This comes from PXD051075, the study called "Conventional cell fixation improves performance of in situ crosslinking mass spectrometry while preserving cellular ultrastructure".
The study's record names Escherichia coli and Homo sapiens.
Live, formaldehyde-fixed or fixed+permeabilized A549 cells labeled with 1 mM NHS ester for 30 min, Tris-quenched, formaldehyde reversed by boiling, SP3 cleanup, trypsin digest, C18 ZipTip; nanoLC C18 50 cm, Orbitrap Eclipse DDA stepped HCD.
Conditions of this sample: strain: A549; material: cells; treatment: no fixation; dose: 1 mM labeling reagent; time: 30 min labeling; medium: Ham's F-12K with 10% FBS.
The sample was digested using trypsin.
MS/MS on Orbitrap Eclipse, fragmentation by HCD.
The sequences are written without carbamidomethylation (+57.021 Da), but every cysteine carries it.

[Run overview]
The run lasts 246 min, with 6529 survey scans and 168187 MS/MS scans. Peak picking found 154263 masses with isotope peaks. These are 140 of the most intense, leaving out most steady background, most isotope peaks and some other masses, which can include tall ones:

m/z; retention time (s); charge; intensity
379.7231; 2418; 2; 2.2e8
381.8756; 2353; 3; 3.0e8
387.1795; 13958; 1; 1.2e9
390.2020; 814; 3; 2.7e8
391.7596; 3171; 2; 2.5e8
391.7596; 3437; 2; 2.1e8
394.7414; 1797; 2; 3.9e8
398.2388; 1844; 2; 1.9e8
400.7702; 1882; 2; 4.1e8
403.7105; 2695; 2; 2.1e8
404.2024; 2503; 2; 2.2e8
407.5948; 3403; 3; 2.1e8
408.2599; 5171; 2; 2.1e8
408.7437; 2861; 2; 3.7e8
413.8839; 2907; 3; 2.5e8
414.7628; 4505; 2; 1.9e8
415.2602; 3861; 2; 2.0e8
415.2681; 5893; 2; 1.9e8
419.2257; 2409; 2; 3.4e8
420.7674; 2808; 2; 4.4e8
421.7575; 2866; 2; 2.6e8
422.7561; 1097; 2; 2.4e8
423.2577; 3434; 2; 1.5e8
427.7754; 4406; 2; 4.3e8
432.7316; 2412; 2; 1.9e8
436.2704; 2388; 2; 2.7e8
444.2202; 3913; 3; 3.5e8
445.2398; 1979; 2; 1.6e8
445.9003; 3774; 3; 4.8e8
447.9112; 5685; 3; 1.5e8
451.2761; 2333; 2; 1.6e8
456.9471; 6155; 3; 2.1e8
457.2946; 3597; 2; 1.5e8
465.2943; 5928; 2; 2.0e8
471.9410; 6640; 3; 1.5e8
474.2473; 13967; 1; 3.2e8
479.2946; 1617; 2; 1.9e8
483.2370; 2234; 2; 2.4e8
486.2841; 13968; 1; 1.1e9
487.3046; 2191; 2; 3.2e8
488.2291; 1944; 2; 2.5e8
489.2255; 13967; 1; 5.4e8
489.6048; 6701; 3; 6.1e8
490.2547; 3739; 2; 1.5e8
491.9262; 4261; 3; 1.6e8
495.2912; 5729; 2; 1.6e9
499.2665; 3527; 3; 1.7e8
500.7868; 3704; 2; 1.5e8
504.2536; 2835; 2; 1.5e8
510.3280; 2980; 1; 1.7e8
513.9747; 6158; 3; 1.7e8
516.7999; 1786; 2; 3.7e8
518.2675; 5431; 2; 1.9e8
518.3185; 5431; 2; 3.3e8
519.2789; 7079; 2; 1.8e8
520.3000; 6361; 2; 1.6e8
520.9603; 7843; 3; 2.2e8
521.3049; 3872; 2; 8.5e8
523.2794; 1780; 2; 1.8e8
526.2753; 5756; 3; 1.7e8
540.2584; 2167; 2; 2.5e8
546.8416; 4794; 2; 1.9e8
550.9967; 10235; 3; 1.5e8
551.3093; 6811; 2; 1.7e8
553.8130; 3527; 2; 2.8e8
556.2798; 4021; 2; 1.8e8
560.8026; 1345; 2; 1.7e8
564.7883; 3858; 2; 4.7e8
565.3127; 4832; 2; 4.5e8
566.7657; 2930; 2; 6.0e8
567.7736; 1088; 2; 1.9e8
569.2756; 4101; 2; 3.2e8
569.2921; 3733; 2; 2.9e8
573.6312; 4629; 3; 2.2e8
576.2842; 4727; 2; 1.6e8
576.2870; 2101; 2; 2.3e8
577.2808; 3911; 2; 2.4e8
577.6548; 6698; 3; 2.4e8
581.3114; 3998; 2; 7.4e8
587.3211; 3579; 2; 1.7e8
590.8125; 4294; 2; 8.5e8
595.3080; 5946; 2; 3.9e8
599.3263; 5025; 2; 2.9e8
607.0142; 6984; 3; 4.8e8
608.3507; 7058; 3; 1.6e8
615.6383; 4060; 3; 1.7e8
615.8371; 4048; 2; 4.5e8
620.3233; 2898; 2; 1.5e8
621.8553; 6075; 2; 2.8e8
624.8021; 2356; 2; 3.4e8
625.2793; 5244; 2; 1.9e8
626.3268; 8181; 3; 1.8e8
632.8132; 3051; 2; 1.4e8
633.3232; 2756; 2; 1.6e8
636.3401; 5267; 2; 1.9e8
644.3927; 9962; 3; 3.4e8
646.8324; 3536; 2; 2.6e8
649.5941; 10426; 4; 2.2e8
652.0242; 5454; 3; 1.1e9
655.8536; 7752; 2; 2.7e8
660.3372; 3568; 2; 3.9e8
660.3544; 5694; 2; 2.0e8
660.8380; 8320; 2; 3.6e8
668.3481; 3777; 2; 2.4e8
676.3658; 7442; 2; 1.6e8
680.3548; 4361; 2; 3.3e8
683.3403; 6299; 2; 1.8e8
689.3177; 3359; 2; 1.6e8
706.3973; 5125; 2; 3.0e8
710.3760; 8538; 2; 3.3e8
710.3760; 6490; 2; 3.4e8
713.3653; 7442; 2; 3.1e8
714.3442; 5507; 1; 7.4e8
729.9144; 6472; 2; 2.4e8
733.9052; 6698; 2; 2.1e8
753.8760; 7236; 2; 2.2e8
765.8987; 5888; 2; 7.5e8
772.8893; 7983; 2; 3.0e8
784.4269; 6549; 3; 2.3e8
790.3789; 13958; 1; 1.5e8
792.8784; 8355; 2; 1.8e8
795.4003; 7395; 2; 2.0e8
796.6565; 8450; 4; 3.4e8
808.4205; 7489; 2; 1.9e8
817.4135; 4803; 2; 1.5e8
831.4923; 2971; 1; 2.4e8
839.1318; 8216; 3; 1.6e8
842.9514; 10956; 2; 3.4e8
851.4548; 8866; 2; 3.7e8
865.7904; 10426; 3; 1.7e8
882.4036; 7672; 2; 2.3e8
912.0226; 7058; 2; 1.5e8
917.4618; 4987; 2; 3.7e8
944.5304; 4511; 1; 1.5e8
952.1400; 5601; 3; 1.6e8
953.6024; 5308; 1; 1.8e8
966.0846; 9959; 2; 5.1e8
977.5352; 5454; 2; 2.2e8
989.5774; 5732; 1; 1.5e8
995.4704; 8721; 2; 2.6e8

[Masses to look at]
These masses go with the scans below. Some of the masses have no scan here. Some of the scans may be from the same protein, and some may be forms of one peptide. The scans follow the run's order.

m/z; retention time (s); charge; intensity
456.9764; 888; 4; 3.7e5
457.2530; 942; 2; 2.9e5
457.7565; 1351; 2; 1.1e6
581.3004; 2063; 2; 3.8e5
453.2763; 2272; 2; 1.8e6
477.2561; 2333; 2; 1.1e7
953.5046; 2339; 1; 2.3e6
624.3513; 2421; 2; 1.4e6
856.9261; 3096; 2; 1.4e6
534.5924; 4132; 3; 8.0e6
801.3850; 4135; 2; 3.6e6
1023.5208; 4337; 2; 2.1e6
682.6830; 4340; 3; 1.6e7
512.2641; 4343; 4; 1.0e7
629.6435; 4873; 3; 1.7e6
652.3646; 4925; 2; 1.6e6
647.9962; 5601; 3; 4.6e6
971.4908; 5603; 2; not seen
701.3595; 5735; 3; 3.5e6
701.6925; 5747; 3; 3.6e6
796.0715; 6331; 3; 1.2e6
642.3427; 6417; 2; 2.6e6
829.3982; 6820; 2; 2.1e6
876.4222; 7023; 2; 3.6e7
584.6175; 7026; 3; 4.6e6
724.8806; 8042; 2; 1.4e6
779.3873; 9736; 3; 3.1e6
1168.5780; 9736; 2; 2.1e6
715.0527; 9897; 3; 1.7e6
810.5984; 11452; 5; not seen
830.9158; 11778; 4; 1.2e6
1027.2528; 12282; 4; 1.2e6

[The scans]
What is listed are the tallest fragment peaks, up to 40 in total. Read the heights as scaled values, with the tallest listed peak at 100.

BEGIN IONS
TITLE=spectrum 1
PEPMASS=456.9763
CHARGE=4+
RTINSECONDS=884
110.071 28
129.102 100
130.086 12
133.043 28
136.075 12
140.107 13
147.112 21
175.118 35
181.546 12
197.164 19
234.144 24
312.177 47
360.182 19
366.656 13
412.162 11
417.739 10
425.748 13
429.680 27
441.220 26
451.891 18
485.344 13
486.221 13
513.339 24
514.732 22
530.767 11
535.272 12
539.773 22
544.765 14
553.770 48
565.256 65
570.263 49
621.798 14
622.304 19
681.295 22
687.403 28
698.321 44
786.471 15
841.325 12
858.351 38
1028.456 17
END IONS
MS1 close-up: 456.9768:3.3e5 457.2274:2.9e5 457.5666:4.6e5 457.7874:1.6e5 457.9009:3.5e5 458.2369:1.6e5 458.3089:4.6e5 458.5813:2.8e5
Top candidate: EDDRISRPHPSTAESK
Match probability: 0.90
Protein: La-related protein 4 (LARP4, Q71RC2)
Annotated peaks: immonium H = 110.071, y1-H2O = 129.102, y1-NH3 = 130.086, y1 = 147.112, y2 = 234.144, y7++ = 360.182, internal-PSTAE = 486.221, y5 = 535.272, b9-H2O++ = 544.765, b9++ = 553.770, y6 = 622.304
Likely interfering peptide: KITGLCQEEHR [z=3] - y1 = 175.118, y2 = 312.177, y3 = 441.220, b5 = 513.339, y4 = 570.263, y5 = 698.321, y6 = 858.351, y8 = 1028.456

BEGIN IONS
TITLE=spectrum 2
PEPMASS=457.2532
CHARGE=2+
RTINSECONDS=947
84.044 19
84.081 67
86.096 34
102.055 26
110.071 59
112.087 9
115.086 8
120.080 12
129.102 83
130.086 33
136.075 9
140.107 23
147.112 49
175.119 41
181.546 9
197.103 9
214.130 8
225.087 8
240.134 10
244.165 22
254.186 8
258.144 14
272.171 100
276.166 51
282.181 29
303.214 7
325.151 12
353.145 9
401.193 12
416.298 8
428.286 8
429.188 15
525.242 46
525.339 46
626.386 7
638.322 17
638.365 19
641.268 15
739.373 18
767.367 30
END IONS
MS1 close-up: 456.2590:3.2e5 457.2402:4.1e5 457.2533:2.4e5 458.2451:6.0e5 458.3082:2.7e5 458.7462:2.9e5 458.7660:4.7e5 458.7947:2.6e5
Top candidate: EGTTPK[+56.0262]PK
Match probability: 0.90
Protein: Large ribosomal subunit protein eL37 (RPL37, P61927)
Annotated peaks: immonium E-H2O = 84.044, immonium K-NH3 = 84.081, a1 = 102.055, y1-H2O = 129.102, y1-NH3 = 130.086, y1 = 147.112, y2 = 244.165, y3 = 428.286, y4 = 525.339, y5 = 626.386

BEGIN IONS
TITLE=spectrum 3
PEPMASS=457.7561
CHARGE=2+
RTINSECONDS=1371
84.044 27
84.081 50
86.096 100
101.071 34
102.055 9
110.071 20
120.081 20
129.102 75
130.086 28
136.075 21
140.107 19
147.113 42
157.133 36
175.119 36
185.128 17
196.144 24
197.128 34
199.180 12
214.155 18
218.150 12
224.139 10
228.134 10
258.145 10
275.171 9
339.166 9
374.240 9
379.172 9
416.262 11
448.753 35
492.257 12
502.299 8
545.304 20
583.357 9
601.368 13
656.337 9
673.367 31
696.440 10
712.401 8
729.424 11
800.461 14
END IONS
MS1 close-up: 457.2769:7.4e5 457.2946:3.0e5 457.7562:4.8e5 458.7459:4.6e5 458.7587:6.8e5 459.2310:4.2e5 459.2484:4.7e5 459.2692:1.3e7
Top candidate: QLQEQIR
Match probability: 0.95
Protein: Serine--tRNA ligase, mitochondrial (SARS2, Q9NP81) (or a close relative)
Annotated peaks: immonium E-H2O = 84.044, immonium L/I = 86.096, a1 = 101.071, immonium E = 102.055, y1 = 175.119, a2 = 214.155, b2-H2O = 224.139, y3 = 416.262, precursor-H2O++ = 448.753, y4 = 545.304, y5-NH3 = 656.337, y5 = 673.367
Likely interfering peptide: LAQVQVQK [z=2] - y1 = 147.113, b2 = 185.128, y2 = 275.171, y3 = 374.240, y4 = 502.299, y5 = 601.368, y6 = 729.424, y7 = 800.461

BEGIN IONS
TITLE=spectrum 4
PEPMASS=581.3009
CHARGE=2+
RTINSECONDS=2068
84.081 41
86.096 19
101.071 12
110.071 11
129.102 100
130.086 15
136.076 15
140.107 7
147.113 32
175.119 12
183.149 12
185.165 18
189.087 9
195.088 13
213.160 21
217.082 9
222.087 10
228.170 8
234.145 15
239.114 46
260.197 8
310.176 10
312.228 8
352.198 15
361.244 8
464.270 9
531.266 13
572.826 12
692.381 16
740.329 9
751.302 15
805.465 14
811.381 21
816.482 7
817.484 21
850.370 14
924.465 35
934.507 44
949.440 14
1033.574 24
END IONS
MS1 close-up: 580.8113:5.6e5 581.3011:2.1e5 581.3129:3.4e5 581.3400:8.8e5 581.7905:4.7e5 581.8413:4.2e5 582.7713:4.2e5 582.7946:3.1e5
Top candidate: IVVVGDSQCGK
Match probability: 0.90
Protein: Rho-related GTP-binding protein RhoE (RND3, P61587)
Annotated peaks: immonium K-NH3 = 84.081, immonium L/I = 86.096, immonium Q = 101.071, y1-H2O = 129.102, y1-NH3 = 130.086, y1 = 147.113, a2 = 185.165, b2 = 213.160, b3 = 312.228, y7 = 751.302, y8 = 850.370, y9 = 949.440
Likely interfering peptide: KVEITTETIK [z=2] - b2 = 228.170, y2 = 260.197, y3 = 361.244, y6 = 692.381, y7 = 805.465, y8 = 934.507, y9 = 1033.574

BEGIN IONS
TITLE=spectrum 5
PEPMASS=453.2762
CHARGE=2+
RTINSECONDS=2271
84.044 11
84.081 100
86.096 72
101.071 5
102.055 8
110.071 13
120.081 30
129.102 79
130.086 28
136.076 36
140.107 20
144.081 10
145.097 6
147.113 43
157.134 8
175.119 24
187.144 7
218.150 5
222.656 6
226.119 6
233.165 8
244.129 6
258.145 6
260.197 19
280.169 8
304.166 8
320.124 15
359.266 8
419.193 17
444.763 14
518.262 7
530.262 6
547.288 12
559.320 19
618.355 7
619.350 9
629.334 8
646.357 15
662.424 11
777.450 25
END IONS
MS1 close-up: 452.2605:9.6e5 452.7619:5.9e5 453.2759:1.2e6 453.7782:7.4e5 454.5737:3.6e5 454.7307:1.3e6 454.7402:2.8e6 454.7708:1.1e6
Top candidate: unassigned

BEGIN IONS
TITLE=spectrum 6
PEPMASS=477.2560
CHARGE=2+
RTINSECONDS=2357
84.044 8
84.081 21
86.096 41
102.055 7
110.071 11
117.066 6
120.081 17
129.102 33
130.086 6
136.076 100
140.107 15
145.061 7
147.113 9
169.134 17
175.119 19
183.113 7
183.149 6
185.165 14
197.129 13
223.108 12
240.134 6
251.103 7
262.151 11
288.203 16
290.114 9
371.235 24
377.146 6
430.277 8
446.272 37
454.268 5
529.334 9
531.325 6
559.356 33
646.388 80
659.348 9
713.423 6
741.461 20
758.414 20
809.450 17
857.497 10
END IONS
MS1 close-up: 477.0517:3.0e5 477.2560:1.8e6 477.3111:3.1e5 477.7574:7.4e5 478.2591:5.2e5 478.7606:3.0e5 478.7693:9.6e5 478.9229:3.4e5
Top candidate: GSYSIK[+56.0262]SR
Match probability: 0.90
Protein: Rho GDP-dissociation inhibitor 1 (ARHGDIA, P52565)
Annotated peaks: immonium L/I = 86.096, a2 = 117.066, immonium Y = 136.076, b2 = 145.061, y1 = 175.119, internal-SY-CO = 223.108, internal-SY = 251.103, y2 = 262.151, b3-H2O = 290.114, b4-H2O = 377.146, y3 = 446.272, y4 = 559.356, y5 = 646.388, y6 = 809.450

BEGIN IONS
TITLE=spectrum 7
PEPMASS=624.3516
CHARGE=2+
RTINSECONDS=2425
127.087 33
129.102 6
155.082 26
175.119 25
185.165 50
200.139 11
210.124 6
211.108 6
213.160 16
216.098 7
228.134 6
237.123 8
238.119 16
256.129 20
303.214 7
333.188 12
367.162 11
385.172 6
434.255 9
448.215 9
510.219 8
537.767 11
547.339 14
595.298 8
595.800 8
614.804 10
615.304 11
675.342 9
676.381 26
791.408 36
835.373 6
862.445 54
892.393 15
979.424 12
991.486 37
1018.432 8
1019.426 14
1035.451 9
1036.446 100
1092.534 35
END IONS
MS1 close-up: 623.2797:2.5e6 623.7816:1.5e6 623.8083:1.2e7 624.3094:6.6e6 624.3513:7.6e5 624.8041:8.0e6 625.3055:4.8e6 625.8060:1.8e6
Top candidate: SQVDKLTLTSR
Match probability: 0.50
Runners-up: NLKEQLSMKR picked at isotope +1 [0.05]
Protein: Ornithine aminotransferase, mitochondrial (OAT, P04181), if the peptide is right
Annotated peaks (top candidate): y1 = 175.119, b2 = 216.098, b8-H2O++ = 434.255
Likely interfering peptide: GPTEADELMKR [z=2] - b2 = 155.082, b3 = 256.129, y2 = 303.214, b4 = 385.172, y4 = 547.339, y5 = 676.381, y6 = 791.408, y7 = 862.445, y8 = 991.486, y9 = 1092.534

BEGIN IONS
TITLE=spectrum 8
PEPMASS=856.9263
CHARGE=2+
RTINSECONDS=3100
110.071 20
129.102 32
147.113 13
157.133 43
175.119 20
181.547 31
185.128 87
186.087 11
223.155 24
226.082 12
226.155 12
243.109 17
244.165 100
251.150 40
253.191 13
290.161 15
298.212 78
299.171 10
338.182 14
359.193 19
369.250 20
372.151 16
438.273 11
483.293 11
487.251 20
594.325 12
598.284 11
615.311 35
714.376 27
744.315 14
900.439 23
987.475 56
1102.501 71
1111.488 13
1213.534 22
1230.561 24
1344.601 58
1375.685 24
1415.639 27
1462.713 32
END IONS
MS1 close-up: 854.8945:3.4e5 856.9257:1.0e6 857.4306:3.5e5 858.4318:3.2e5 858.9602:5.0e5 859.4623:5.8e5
Top candidate: ALLANQDSGEVQQDPK
Match probability: 0.99
Protein: Serine--tRNA ligase, mitochondrial (SARS2, Q9NP81)
Annotated peaks: y1-H2O = 129.102, y1 = 147.113, a2 = 157.133, b2 = 185.128, internal-AN = 186.087, y2-H2O = 226.155, internal-NQ = 243.109, y2 = 244.165, b3 = 298.212, internal-LAN = 299.171, y3 = 359.193, b4 = 369.250, internal-QQD = 372.151, b5 = 483.293, y4 = 487.251, b6-NH3 = 594.325, y5-NH3 = 598.284, y5 = 615.311, y6 = 714.376, y8 = 900.439, y9 = 987.475, y10 = 1102.501, y11-NH3 = 1213.534, y11 = 1230.561, y12 = 1344.601, y13 = 1415.639

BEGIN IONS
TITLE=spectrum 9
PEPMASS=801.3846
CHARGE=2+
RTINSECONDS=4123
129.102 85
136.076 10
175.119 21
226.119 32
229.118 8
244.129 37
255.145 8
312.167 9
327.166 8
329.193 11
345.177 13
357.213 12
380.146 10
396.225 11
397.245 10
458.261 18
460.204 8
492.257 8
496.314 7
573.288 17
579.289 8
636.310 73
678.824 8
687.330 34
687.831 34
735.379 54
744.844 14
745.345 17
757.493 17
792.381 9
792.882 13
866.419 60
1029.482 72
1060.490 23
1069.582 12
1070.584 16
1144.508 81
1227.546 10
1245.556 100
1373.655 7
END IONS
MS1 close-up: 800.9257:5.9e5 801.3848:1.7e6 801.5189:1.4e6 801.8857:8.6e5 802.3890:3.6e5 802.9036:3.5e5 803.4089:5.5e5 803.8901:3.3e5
Top candidate: IDKTDYMVGSYGPR
Match probability: 0.99
Protein: Rho GDP-dissociation inhibitor 1 (ARHGDIA, P52565)
Annotated peaks: immonium Y = 136.076, y1 = 175.119, b2 = 229.118, internal-DK = 244.129, y2-NH3 = 255.145, y3-NH3 = 312.167, internal-DKT-H2O = 327.166, y3 = 329.193, internal-DKT = 345.177, b3 = 357.213, internal-TDY = 380.146, b4 = 458.261, internal-DKTD = 460.204, y4 = 492.257, b5 = 573.288, y5 = 579.289, y6 = 636.310, y12++ = 687.330, y12++ isotope = 687.831, y7 = 735.379, y13++ = 744.844, y13++ isotope = 745.345, precursor-H2O++ = 792.381, precursor-H2O++ isotope = 792.882, y8 = 866.419, y9 = 1029.482, y10 = 1144.508, y11-H2O = 1227.546, y11 = 1245.556, y12 = 1373.655

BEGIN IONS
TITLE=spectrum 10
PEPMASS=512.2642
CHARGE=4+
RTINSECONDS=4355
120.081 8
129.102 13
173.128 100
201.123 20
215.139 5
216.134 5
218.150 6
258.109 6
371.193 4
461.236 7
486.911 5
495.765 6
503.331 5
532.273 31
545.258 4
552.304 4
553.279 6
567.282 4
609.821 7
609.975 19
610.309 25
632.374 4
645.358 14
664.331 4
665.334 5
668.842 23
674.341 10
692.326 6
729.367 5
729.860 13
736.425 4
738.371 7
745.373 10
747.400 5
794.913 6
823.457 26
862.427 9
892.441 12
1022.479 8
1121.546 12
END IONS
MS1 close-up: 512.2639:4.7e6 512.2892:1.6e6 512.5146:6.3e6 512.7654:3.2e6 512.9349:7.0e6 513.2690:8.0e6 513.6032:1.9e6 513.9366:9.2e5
Top candidate: SIQEIQELDKDDESLRK
Match probability: 0.99
Protein: Rho GDP-dissociation inhibitor 1 (ARHGDIA, P52565)
Annotated peaks: y1-H2O = 129.102, a2 = 173.128, b2 = 201.123, internal-QE = 258.109, internal-IQE = 371.193, y8++ = 495.765, y4 = 503.331, y9++ = 553.279, y10++ = 609.821, y5 = 632.374, y11-H2O++ = 665.334, y11++ = 674.341, y12-H2O++ = 729.367, y12-NH3++ = 729.860, y12++ = 738.371, y6 = 747.400, y13++ = 794.913, y7 = 862.427

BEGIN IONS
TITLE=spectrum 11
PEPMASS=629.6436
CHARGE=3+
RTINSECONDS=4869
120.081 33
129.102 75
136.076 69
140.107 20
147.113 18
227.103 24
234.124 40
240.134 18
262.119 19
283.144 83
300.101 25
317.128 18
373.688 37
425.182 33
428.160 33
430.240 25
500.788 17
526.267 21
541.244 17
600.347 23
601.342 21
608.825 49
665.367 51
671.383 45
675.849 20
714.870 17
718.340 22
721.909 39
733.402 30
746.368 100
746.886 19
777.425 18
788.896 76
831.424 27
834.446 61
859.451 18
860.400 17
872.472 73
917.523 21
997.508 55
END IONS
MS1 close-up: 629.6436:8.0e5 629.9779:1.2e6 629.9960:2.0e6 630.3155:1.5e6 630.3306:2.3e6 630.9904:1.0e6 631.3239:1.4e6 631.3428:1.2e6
Top candidate: YFPEYAEKIPGESTQK
Match probability: 0.90
Protein: Omega-amidase NIT2 (NIT2, Q9NQR4)
Annotated peaks: immonium F = 120.081, y1-H2O = 129.102, immonium Y = 136.076, y1 = 147.113, a2 = 283.144, y7++ = 373.688, y14+++ = 526.267, y12++ = 675.849, internal-PEYAEK = 718.340, y7 = 746.368, y14++ = 788.896, y8 = 859.451

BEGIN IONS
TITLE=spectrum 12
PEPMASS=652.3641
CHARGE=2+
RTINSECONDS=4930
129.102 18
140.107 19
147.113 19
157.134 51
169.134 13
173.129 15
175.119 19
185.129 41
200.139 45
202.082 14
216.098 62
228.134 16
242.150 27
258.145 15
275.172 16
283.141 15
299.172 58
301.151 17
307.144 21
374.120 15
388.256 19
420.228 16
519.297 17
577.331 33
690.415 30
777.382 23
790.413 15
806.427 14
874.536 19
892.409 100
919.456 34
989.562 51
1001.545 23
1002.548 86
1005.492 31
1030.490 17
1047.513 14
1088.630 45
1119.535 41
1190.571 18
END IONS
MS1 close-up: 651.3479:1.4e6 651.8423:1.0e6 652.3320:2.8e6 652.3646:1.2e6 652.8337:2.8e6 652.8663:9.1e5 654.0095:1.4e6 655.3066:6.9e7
Top candidate: SQVDK[+56.0262]LTLTSR
Match probability: 0.90
Protein: Ornithine aminotransferase, mitochondrial (OAT, P04181)
Annotated peaks: y1 = 175.119, b2 = 216.098, y5 = 577.331, y6 = 690.415, y7 = 874.536, y8 = 989.562, y9 = 1088.630

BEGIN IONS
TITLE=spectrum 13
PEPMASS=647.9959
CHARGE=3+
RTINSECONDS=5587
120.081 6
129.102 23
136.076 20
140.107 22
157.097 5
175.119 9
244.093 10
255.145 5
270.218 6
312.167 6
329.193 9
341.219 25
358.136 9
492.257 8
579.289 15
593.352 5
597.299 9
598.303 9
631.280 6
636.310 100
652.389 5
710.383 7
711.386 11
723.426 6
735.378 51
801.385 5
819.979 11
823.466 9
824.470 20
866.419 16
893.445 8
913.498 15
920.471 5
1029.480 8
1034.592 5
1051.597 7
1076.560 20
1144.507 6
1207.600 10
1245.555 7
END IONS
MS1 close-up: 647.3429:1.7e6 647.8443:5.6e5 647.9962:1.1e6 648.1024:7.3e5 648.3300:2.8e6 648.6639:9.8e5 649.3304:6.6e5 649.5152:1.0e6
Relative to scan 9, the neutral mass is about 340.21 Da heavier. Shared peaks include scan 9's y4, y5, y6, y7, y8, y9, y10 and y11. Moved by the same mass: that scan's b5 to 913.498 (b8 here).
Top candidate: GVK[+56.0262]IDKTDYMVGSYGPR
Match probability: 0.90
Protein: Rho GDP-dissociation inhibitor 1 (ARHGDIA, P52565)
Annotated peaks: a2 = 129.102, immonium Y = 136.076, b2 = 157.097, y1 = 175.119, y2-NH3 = 255.145, y3-NH3 = 312.167, y3 = 329.193, b3 = 341.219, y4 = 492.257, y5 = 579.289, y6 = 636.310, y7 = 735.378, y14++ = 801.385, y8 = 866.419, y15++ = 893.445, b8 = 913.498, y9 = 1029.480, b9 = 1076.560, y10 = 1144.507, b10 = 1207.600, y11 = 1245.555

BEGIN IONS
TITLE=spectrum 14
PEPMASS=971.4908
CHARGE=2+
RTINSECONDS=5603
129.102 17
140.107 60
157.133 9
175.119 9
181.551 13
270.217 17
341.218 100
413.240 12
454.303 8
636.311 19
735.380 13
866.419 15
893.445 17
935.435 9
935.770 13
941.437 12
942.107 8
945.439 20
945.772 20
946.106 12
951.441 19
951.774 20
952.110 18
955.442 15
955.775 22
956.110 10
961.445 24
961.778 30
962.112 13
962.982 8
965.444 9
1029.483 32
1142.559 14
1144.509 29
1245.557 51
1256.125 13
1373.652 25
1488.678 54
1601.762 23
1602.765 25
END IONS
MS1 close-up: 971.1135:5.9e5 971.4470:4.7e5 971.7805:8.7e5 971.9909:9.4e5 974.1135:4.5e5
Same neutral mass as scan 13, at another charge and at about the same time. Shared peaks include scan 13's y1, y6, y7, y8, y9, y10, y11 and y15++.
Top candidate: GVK[+56.0262]IDKTDYMVGSYGPR
Match probability: 0.90
Protein: Rho GDP-dissociation inhibitor 1 (ARHGDIA, P52565)
Annotated peaks: a2 = 129.102, y1 = 175.119, b3 = 341.218, internal-K[+56.0262]ID = 413.240, b4 = 454.303, y6 = 636.311, y7 = 735.380, y8 = 866.419, y15++ = 893.445, precursor-NH3++ = 962.982, y9 = 1029.483, y10 = 1144.509, y11 = 1245.557, y12 = 1373.652, y13 = 1488.678, y14 = 1601.762, y14 isotope = 1602.765

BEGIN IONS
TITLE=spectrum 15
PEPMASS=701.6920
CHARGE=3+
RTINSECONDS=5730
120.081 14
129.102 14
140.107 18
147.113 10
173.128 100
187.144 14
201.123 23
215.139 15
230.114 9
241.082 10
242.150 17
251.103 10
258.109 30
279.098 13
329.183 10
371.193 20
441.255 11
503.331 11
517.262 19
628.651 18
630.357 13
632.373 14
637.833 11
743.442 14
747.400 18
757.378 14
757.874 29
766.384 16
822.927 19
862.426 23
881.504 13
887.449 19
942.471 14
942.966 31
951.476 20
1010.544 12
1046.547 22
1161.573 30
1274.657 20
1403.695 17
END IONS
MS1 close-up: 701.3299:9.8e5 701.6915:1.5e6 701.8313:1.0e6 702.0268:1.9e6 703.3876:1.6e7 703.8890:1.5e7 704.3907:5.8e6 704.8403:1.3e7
Top candidate: SIQEIQELDK[+56.0262]DDESLRK picked at isotope +1
Match probability: 0.90
Protein: Rho GDP-dissociation inhibitor 1 (ARHGDIA, P52565)
Annotated peaks: y1-H2O = 129.102, y1 = 147.113, a2 = 173.128, b2 = 201.123, internal-QE-CO = 230.114, internal-IQ = 242.150, internal-QE = 258.109, b3 = 329.183, internal-IQE = 371.193, y4 = 503.331, y5 = 632.373, y10++ = 637.833, y6 = 747.400, y12-H2O++ = 757.378, y12-NH3++ = 757.874, y12++ = 766.384, y13++ = 822.927, y7 = 862.426, y14++ = 887.449, y15-H2O++ = 942.471, y15-NH3++ = 942.966, y15++ = 951.476, y8 = 1046.547, y9 = 1161.573, y10 = 1274.657, y11 = 1403.695

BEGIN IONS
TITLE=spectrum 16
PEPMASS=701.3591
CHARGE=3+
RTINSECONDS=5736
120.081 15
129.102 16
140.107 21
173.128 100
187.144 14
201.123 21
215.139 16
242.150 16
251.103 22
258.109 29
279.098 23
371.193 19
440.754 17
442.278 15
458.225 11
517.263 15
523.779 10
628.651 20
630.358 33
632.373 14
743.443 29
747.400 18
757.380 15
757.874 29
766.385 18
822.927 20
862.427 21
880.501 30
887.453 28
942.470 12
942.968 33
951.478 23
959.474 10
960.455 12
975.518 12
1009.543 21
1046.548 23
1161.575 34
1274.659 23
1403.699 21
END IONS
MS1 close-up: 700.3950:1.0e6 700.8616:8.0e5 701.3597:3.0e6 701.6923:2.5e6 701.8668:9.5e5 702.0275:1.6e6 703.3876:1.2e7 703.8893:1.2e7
Against scan 10, this peptide measures about 56.03 Da heavier. Recurring here: that scan's b2, y5, y6 and y7. Shifted by that mass, divided by the ion's charge: scan 10's y8++ to 523.779, y12++ to 766.385, y13++ to 822.927.
Top candidate: SIQEIQELDK[+56.0262]DDESLRK
Match probability: 0.90
Protein: Rho GDP-dissociation inhibitor 1 (ARHGDIA, P52565)
Annotated peaks: y1-H2O = 129.102, a2 = 173.128, b2 = 201.123, internal-IQ = 242.150, internal-QE = 258.109, internal-IQE = 371.193, b4 = 458.225, y8++ = 523.779, y5 = 632.373, y6 = 747.400, y12-H2O++ = 757.380, y12-NH3++ = 757.874, y12++ = 766.385, y13++ = 822.927, y7 = 862.427, y14++ = 887.453, y15-H2O++ = 942.470, y15-NH3++ = 942.968, y15++ = 951.478, y8 = 1046.548, y9 = 1161.575, y10 = 1274.659, y11 = 1403.699

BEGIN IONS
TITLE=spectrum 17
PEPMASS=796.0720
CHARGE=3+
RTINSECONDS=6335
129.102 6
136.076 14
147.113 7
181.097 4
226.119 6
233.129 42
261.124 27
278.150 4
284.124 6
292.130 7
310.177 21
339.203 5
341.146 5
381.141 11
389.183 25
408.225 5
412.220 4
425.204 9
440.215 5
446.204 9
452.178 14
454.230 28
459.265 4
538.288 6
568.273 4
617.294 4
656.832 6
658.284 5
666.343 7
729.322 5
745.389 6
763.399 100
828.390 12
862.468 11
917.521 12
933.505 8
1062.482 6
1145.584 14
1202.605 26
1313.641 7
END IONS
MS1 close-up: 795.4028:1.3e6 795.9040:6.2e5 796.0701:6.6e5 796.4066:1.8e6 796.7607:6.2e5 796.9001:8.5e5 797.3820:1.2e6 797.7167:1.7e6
Top candidate: unidentified

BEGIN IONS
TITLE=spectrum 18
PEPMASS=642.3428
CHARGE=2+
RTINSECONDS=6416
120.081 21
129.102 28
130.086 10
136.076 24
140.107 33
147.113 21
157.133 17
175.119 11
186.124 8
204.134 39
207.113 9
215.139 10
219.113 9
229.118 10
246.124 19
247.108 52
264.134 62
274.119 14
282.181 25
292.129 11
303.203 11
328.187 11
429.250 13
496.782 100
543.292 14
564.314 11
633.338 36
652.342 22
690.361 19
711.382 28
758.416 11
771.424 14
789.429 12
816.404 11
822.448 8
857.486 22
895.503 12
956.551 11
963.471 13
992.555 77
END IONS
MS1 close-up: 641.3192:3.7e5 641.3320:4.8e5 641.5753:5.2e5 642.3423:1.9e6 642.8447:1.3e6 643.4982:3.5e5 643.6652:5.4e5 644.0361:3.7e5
Top candidate: QYPK[+56.0262]FNFVGK
Match probability: 0.90
Protein: KH domain-containing, RNA-binding, signal transduction-associated protein 1 (KHDRBS1, Q07666) (or a close relative)
Annotated peaks: immonium F = 120.081, y1-H2O = 129.102, y1-NH3 = 130.086, immonium Y = 136.076, y1 = 147.113, y2-H2O = 186.124, y2 = 204.134, a2 = 264.134, b2-H2O = 274.119, internal-PK[+56.0262] = 282.181, b2 = 292.129, y3 = 303.203, internal-PK[+56.0262]F = 429.250, y8++ = 496.782, internal-PK[+56.0262]FN = 543.292, y5 = 564.314, precursor-H2O++ = 633.338, internal-PK[+56.0262]FNF = 690.361, y6 = 711.382, internal-PK[+56.0262]FNFV = 789.429, b6-H2O = 816.404, y7 = 895.503, b7-H2O = 963.471, y8 = 992.555

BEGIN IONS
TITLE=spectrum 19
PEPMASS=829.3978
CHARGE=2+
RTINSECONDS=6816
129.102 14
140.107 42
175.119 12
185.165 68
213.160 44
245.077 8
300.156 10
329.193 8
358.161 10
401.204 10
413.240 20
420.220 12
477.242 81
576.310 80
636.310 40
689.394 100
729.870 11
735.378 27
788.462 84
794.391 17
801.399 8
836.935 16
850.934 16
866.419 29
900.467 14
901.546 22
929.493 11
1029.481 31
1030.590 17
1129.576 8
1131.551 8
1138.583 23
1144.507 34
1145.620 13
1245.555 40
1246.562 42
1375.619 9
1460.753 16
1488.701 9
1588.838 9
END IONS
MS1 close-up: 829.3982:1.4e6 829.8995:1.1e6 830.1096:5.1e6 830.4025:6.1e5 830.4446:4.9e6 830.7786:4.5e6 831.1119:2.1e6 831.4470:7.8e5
Compared with scan 9, this peptide measures about 56.03 Da heavier. Recurring here: that scan's y1, y3, y6, y7, y8, y9, y10 and y11. Moved by the same mass: scan 9's b3 to 413.240.
Top candidate: IDK[+56.0262]TDYMVGSYGPR
Match probability: 0.90
Protein: Rho GDP-dissociation inhibitor 1 (ARHGDIA, P52565)
Annotated peaks: y1 = 175.119, y3 = 329.193, internal-DK[+56.0262]T = 401.204, b3 = 413.240, y6 = 636.310, y7 = 735.378, y8 = 866.419, y9 = 1029.481, y10 = 1144.507, y11 = 1245.555, y11 isotope = 1246.562

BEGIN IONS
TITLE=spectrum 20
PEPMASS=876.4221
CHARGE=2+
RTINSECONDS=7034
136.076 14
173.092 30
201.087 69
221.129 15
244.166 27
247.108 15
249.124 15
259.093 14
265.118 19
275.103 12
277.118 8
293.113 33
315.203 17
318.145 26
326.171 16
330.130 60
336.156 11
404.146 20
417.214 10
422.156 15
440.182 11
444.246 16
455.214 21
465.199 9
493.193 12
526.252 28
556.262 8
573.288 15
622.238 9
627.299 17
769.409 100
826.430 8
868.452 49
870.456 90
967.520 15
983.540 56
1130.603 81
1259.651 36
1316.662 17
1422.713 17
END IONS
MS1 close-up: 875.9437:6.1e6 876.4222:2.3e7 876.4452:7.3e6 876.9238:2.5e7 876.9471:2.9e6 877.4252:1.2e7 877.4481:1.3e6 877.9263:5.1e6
Top candidate: AEEYEFLTPVEEAPK
Match probability: 0.99
Protein: Rho GDP-dissociation inhibitor 1 (ARHGDIA, P52565)
Annotated peaks: immonium Y = 136.076, a2 = 173.092, b2 = 201.087, y2 = 244.166, internal-EE = 259.093, internal-EY-CO = 265.118, internal-EY-H2O = 275.103, internal-EF = 277.118, internal-EY = 293.113, y3 = 315.203, internal-PVE = 326.171, b3 = 330.130, internal-EEY-H2O = 404.146, internal-EEY = 422.156, internal-YEF = 440.182, y4 = 444.246, internal-PVEE = 455.214, a4 = 465.199, b4 = 493.193, internal-PVEEA = 526.252, y5-NH3 = 556.262, y5 = 573.288, b5 = 622.238, y7 = 769.409, y8 = 870.456, y9 = 983.540, y10 = 1130.603, y11 = 1259.651, y12 = 1422.713
Likely interfering peptide: TFSVWYVPEVTGTHK [z=2] - b2 = 249.124, b3 = 336.156, y8 = 868.452, y9 = 967.520, y11 = 1316.662

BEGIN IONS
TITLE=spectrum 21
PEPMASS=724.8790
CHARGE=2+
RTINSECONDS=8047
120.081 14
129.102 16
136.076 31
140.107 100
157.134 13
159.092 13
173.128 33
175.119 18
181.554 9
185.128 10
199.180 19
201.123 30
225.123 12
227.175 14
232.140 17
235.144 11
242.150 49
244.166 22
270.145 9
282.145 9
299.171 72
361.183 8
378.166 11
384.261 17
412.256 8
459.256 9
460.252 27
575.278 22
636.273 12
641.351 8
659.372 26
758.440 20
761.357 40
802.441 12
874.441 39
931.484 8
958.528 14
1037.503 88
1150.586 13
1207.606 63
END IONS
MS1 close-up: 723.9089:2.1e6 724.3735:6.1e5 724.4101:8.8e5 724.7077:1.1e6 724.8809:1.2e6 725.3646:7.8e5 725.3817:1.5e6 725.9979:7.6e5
Top candidate: GK[+56.0262]GIYLWDVEGR
Match probability: 0.90
Protein: Ornithine aminotransferase, mitochondrial (OAT, P04181)
Annotated peaks: immonium Y = 136.076, immonium W = 159.092, y1 = 175.119, b2-NH3 = 225.123, y2 = 232.140, b2 = 242.150, b3-NH3 = 282.145, b3 = 299.171, y3 = 361.183, a4 = 384.261, b4 = 412.256, y4 = 460.252, y5 = 575.278, y6 = 761.357, y7 = 874.441, y8 = 1037.503, y9 = 1150.586, y10 = 1207.606

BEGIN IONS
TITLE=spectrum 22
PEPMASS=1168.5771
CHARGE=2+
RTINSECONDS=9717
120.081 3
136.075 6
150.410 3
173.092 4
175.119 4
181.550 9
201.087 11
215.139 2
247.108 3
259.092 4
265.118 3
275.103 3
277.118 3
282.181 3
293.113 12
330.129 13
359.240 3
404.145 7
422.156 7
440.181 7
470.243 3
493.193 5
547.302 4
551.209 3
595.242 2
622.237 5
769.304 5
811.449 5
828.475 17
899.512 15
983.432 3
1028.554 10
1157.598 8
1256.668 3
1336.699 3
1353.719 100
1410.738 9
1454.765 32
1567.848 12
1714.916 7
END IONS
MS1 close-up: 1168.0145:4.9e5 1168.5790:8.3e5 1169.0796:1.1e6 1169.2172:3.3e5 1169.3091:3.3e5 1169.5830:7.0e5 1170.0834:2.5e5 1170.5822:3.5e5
Relative to scan 20, this peptide measures about 584.31 Da heavier. The peaks in common include that scan's b2, b3, b4 and b5. Shifted by that mass: scan 20's y2 to 828.475 (y7 here), y3 to 899.512 (y8 here), y4 to 1028.554 (y9 here), y5 to 1157.598 (y10 here), y7 to 1353.719 (y12 here).
Top candidate: AEEYEFLTPVEEAPK[+56.0262]GMLAR
Match probability: 0.90
Protein: Rho GDP-dissociation inhibitor 1 (ARHGDIA, P52565)
Annotated peaks: immonium F = 120.081, immonium Y = 136.075, a2 = 173.092, y1 = 175.119, b2 = 201.087, internal-LT = 215.139, internal-EE = 259.092, internal-EY-CO = 265.118, internal-EY-H2O = 275.103, internal-EF = 277.118, internal-PK[+56.0262] = 282.181, internal-EY = 293.113, b3 = 330.129, y3 = 359.240, internal-EEY-H2O = 404.145, internal-EEY = 422.156, internal-YEF = 440.181, internal-PK[+56.0262]GM = 470.243, b4 = 493.193, y5 = 547.302, b5 = 622.237, b6 = 769.304, y7-NH3 = 811.449, y7 = 828.475, y8 = 899.512, b8 = 983.432, y9 = 1028.554, y10 = 1157.598, y11 = 1256.668, y12-NH3 = 1336.699, y12 = 1353.719, y13 = 1454.765, y14 = 1567.848, y15 = 1714.916

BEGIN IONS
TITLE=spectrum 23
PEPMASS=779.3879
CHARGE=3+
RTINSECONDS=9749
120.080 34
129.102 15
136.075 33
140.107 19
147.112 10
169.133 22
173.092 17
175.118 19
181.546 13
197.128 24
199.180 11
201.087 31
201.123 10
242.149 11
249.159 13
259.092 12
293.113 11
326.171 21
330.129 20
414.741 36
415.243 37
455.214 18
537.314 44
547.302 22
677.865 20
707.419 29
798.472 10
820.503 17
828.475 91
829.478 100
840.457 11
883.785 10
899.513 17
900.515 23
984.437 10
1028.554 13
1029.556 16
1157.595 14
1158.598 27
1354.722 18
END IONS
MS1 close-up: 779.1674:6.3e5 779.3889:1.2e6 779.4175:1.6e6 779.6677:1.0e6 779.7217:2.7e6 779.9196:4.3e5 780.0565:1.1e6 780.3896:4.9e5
Top candidate: AEEYEFLTPVEEAPK[+56.0262]GMLAR
Match probability: 0.40
Protein: Rho GDP-dissociation inhibitor 1 (ARHGDIA, P52565), if the peptide is right
Annotated peaks: immonium F = 120.080, immonium Y = 136.075, a2 = 173.092, y1 = 175.118, b2 = 201.087, internal-PVE = 326.171, b3 = 330.129, y7++ = 414.741, y7++ isotope = 415.243, internal-PVEE = 455.214, y5 = 547.302, y7 = 828.475, y8 = 899.513, y9 = 1028.554, y9 isotope = 1029.556, y10 = 1157.595

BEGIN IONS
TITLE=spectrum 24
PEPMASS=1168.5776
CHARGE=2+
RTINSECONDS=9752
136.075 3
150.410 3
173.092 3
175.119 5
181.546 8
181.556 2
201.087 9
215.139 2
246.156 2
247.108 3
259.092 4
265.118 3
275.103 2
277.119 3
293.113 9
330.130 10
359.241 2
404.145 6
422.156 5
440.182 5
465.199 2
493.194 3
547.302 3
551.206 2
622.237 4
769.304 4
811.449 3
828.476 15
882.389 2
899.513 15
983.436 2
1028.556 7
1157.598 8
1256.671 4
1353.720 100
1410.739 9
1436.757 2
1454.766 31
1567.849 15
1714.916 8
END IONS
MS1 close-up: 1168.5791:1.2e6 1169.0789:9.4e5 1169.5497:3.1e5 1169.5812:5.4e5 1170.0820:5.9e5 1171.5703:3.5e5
The same precursor as scan 22. Shared peaks include scan 22's y8, y9, y10, y11, y12, y13, y14 and y15.
Top candidate: AEEYEFLTPVEEAPK[+56.0262]GMLAR
Match probability: 0.90
Protein: Rho GDP-dissociation inhibitor 1 (ARHGDIA, P52565)
Annotated peaks: immonium Y = 136.075, a2 = 173.092, y1 = 175.119, b2 = 201.087, internal-LT = 215.139, y2 = 246.156, internal-EE = 259.092, internal-EY-CO = 265.118, internal-EY-H2O = 275.103, internal-EF = 277.119, internal-EY = 293.113, b3 = 330.130, y3 = 359.241, internal-EEY-H2O = 404.145, internal-EEY = 422.156, internal-YEF = 440.182, a4 = 465.199, b4 = 493.194, y5 = 547.302, b5 = 622.237, b6 = 769.304, y7-NH3 = 811.449, y7 = 828.476, b7 = 882.389, y8 = 899.513, b8 = 983.436, y9 = 1028.556, y10 = 1157.598, y11 = 1256.671, y12 = 1353.720, y13-H2O = 1436.757, y13 = 1454.766, y14 = 1567.849, y15 = 1714.916

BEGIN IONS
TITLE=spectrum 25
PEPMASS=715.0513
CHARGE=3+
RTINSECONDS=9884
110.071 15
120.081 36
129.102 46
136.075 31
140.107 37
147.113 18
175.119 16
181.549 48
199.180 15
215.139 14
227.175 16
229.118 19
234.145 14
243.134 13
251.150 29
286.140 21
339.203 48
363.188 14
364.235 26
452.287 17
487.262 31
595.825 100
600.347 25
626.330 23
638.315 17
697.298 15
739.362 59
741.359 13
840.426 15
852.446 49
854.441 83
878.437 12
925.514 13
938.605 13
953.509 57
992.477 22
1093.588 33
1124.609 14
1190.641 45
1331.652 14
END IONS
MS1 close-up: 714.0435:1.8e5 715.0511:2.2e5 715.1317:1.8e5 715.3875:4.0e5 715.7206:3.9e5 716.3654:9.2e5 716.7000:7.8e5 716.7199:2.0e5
Top candidate: IHLFDIDVPGK[+56.0262]ITFQESK
Match probability: 0.90
Protein: Omega-amidase NIT2 (NIT2, Q9NQR4)
Annotated peaks: immonium H = 110.071, immonium F = 120.081, y1-H2O = 129.102, y1 = 147.113, internal-IT = 215.139, internal-DI = 229.118, y2 = 234.145, b2 = 251.150, internal-PGK[+56.0262] = 339.203, y3 = 363.188, b3 = 364.235, internal-PGK[+56.0262]I = 452.287, y10++ = 595.825, b5 = 626.330, y5 = 638.315, y6 = 739.362, y7 = 852.446, b7 = 854.441, a8 = 925.514, b8 = 953.509, y9 = 1093.588, y10 = 1190.641

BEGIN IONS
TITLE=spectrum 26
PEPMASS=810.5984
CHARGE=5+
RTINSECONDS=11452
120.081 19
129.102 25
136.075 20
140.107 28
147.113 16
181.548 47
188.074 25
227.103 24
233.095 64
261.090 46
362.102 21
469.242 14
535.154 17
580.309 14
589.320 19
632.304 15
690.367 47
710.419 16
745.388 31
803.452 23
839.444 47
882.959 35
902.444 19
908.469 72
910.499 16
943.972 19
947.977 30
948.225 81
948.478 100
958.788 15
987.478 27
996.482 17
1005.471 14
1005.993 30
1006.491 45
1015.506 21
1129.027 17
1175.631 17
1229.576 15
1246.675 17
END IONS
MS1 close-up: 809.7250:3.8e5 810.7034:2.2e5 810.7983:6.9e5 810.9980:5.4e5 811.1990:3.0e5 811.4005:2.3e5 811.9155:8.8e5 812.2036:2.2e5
Top candidate: MEPENKYLPELMAEKDSLDPSFTHAMQLLTAEIEK
Match probability: 0.90
Protein: KH domain-containing, RNA-binding, signal transduction-associated protein 1 (KHDRBS1, Q07666)
Annotated peaks: immonium F = 120.081, y1-H2O = 129.102, immonium Y = 136.075, y1 = 147.113, a2 = 233.095, b2 = 261.090, internal-PENK = 469.242, y5 = 589.320, internal-PENKY = 632.304, y6 = 690.367, internal-PENKYL = 745.388, y7 = 803.452, b15++ = 902.444, y16++ = 908.469, b25+++ = 958.788, b8 = 1005.471, y27+++ = 1015.506, y10 = 1175.631, y11 = 1246.675

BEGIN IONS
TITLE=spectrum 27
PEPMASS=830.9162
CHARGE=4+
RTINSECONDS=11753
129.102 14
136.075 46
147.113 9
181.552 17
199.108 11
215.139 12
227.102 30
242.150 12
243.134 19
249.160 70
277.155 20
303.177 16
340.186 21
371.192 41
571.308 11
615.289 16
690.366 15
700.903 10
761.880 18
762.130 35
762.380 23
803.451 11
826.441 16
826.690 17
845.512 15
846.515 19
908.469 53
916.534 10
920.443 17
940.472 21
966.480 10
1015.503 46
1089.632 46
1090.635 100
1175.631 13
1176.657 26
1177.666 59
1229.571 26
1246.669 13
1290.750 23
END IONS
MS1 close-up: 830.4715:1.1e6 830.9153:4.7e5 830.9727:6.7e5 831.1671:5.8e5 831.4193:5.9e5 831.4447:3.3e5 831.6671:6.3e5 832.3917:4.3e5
Relative to scan 26, this peptide measures about 728.32 Da lighter. The peaks in common include scan 26's y1, y6, y7, y10, y11, y16++ and y27+++. Moved by the same mass: scan 26's b8 to 277.155 (b2 here).
Top candidate: YLPELMAEKDSLDPSFTHAMQLLTAEIEK
Match probability: 0.90
Protein: KH domain-containing, RNA-binding, signal transduction-associated protein 1 (KHDRBS1, Q07666)
Annotated peaks: y1-H2O = 129.102, immonium Y = 136.075, y1 = 147.113, a2 = 249.160, b2 = 277.155, internal-LPE = 340.186, y5-H2O = 571.308, y6 = 690.366, y27++++ = 761.880, y27++++ isotope = 762.130, y27++++ 2nd isotope = 762.380, y7 = 803.451, y16++ = 908.469, y8 = 916.534, y27+++ = 1015.503, y10 = 1175.631, y11 = 1246.669
Likely interfering peptide: IEQLSPFPFDLLLK [z=2] - b2 = 243.134, b3 = 371.192, y7 = 845.512, y9 = 1089.632, y10 = 1176.657

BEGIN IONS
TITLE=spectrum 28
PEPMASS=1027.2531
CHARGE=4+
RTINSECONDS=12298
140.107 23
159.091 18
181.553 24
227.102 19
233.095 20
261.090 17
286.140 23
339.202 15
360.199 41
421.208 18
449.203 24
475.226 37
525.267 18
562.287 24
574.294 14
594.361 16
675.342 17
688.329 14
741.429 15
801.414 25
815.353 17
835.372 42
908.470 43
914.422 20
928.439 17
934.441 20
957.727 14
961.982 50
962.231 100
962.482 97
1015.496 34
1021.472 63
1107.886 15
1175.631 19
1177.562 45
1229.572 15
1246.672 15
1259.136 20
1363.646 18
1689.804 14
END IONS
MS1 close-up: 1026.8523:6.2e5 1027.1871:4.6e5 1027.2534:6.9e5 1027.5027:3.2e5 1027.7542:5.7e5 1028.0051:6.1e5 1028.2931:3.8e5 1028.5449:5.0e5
Top candidate: MEPENK[+56.0262]YLPELMAEKDSLDPSFTHAMQLLTAEIEK picked at isotope +1
Match probability: 0.35
Protein: KH domain-containing, RNA-binding, signal transduction-associated protein 1 (KHDRBS1, Q07666), if the peptide is right
Annotated peaks: a2 = 233.095, b2 = 261.090, y16++ = 908.470, y33++++ = 961.982, y33++++ isotope = 962.231, y33++++ 2nd isotope = 962.482, y27+++ = 1015.496, y10 = 1175.631, y11 = 1246.672

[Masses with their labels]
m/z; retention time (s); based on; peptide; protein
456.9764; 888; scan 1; EDDRISRPHPSTAESK; LARP4
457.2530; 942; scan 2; EGTTPK[+56.0262]PK; RPL37
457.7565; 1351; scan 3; QLQEQIR; SARS2 (or a close relative)
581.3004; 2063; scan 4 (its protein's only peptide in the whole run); IVVVGDSQCGK; RND3 (rests on one peptide)
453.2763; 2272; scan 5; unassigned; -
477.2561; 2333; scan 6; GSYSIK[+56.0262]SR; ARHGDIA
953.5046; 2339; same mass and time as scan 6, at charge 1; GSYSIK[+56.0262]SR; ARHGDIA
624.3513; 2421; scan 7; SQVDKLTLTSR (uncertain); OAT, if the peptide is right
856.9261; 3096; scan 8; ALLANQDSGEVQQDPK; SARS2
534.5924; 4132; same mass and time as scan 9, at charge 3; IDKTDYMVGSYGPR; ARHGDIA
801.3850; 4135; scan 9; IDKTDYMVGSYGPR; ARHGDIA
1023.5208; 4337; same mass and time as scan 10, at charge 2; SIQEIQELDKDDESLRK; ARHGDIA
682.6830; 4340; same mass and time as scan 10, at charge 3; SIQEIQELDKDDESLRK; ARHGDIA
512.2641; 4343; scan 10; SIQEIQELDKDDESLRK; ARHGDIA
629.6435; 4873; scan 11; YFPEYAEKIPGESTQK; NIT2
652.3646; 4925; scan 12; SQVDK[+56.0262]LTLTSR; OAT
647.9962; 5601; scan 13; GVK[+56.0262]IDKTDYMVGSYGPR; ARHGDIA
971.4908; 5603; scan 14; GVK[+56.0262]IDKTDYMVGSYGPR; ARHGDIA
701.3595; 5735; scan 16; SIQEIQELDK[+56.0262]DDESLRK; ARHGDIA
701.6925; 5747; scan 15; SIQEIQELDK[+56.0262]DDESLRK picked at isotope +1; ARHGDIA
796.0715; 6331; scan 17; unassigned; -
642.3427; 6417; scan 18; QYPK[+56.0262]FNFVGK; KHDRBS1 (or a close relative)
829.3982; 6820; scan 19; IDK[+56.0262]TDYMVGSYGPR; ARHGDIA
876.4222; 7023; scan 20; AEEYEFLTPVEEAPK; ARHGDIA
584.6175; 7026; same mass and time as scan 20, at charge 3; AEEYEFLTPVEEAPK; ARHGDIA
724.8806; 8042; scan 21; GK[+56.0262]GIYLWDVEGR; OAT
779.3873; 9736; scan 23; AEEYEFLTPVEEAPK[+56.0262]GMLAR (only a guess); ARHGDIA, if the peptide is right
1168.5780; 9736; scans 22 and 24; AEEYEFLTPVEEAPK[+56.0262]GMLAR; ARHGDIA
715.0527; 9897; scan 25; IHLFDIDVPGK[+56.0262]ITFQESK; NIT2
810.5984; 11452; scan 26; MEPENKYLPELMAEKDSLDPSFTHAMQLLTAEIEK; KHDRBS1
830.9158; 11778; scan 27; YLPELMAEKDSLDPSFTHAMQLLTAEIEK; KHDRBS1
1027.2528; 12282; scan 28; MEPENK[+56.0262]YLPELMAEKDSLDPSFTHAMQLLTAEIEK picked at isotope +1 (only a guess); KHDRBS1, if the peptide is right

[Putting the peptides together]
- Scans 3 and 8: 2 peptides of Serine--tRNA ligase, mitochondrial (SARS2, Q9NP81). These scans cover residues 98-104 and 119-134 of its 518 residues. 1 of the peptides could also come from a close relative.
- Scans 6, 9, 10, 13, 14, 15, 16, 19, 20, 22 and 24: 6 peptides of Rho GDP-dissociation inhibitor 1 (ARHGDIA, P52565). These scans cover residues 34-50 and 136-180 of its 204 residues. Scan 23 may belong here too.
- Scans 11 and 25: 2 peptides of Omega-amidase NIT2 (NIT2, Q9NQR4). These scans cover residues 53-68 and 113-130 of its 276 residues.
- Scans 12 and 21: 2 peptides of Ornithine aminotransferase, mitochondrial (OAT, P04181). These scans cover residues 65-76 and 103-113 of its 439 residues. Scan 7 may belong here too.
- Scans 18, 26 and 27: 3 peptides of KH domain-containing, RNA-binding, signal transduction-associated protein 1 (KHDRBS1, Q07666). These scans cover residues 97-131 and 166-175 of its 443 residues. 1 of the peptides could also come from a close relative. Scan 28 may belong here too.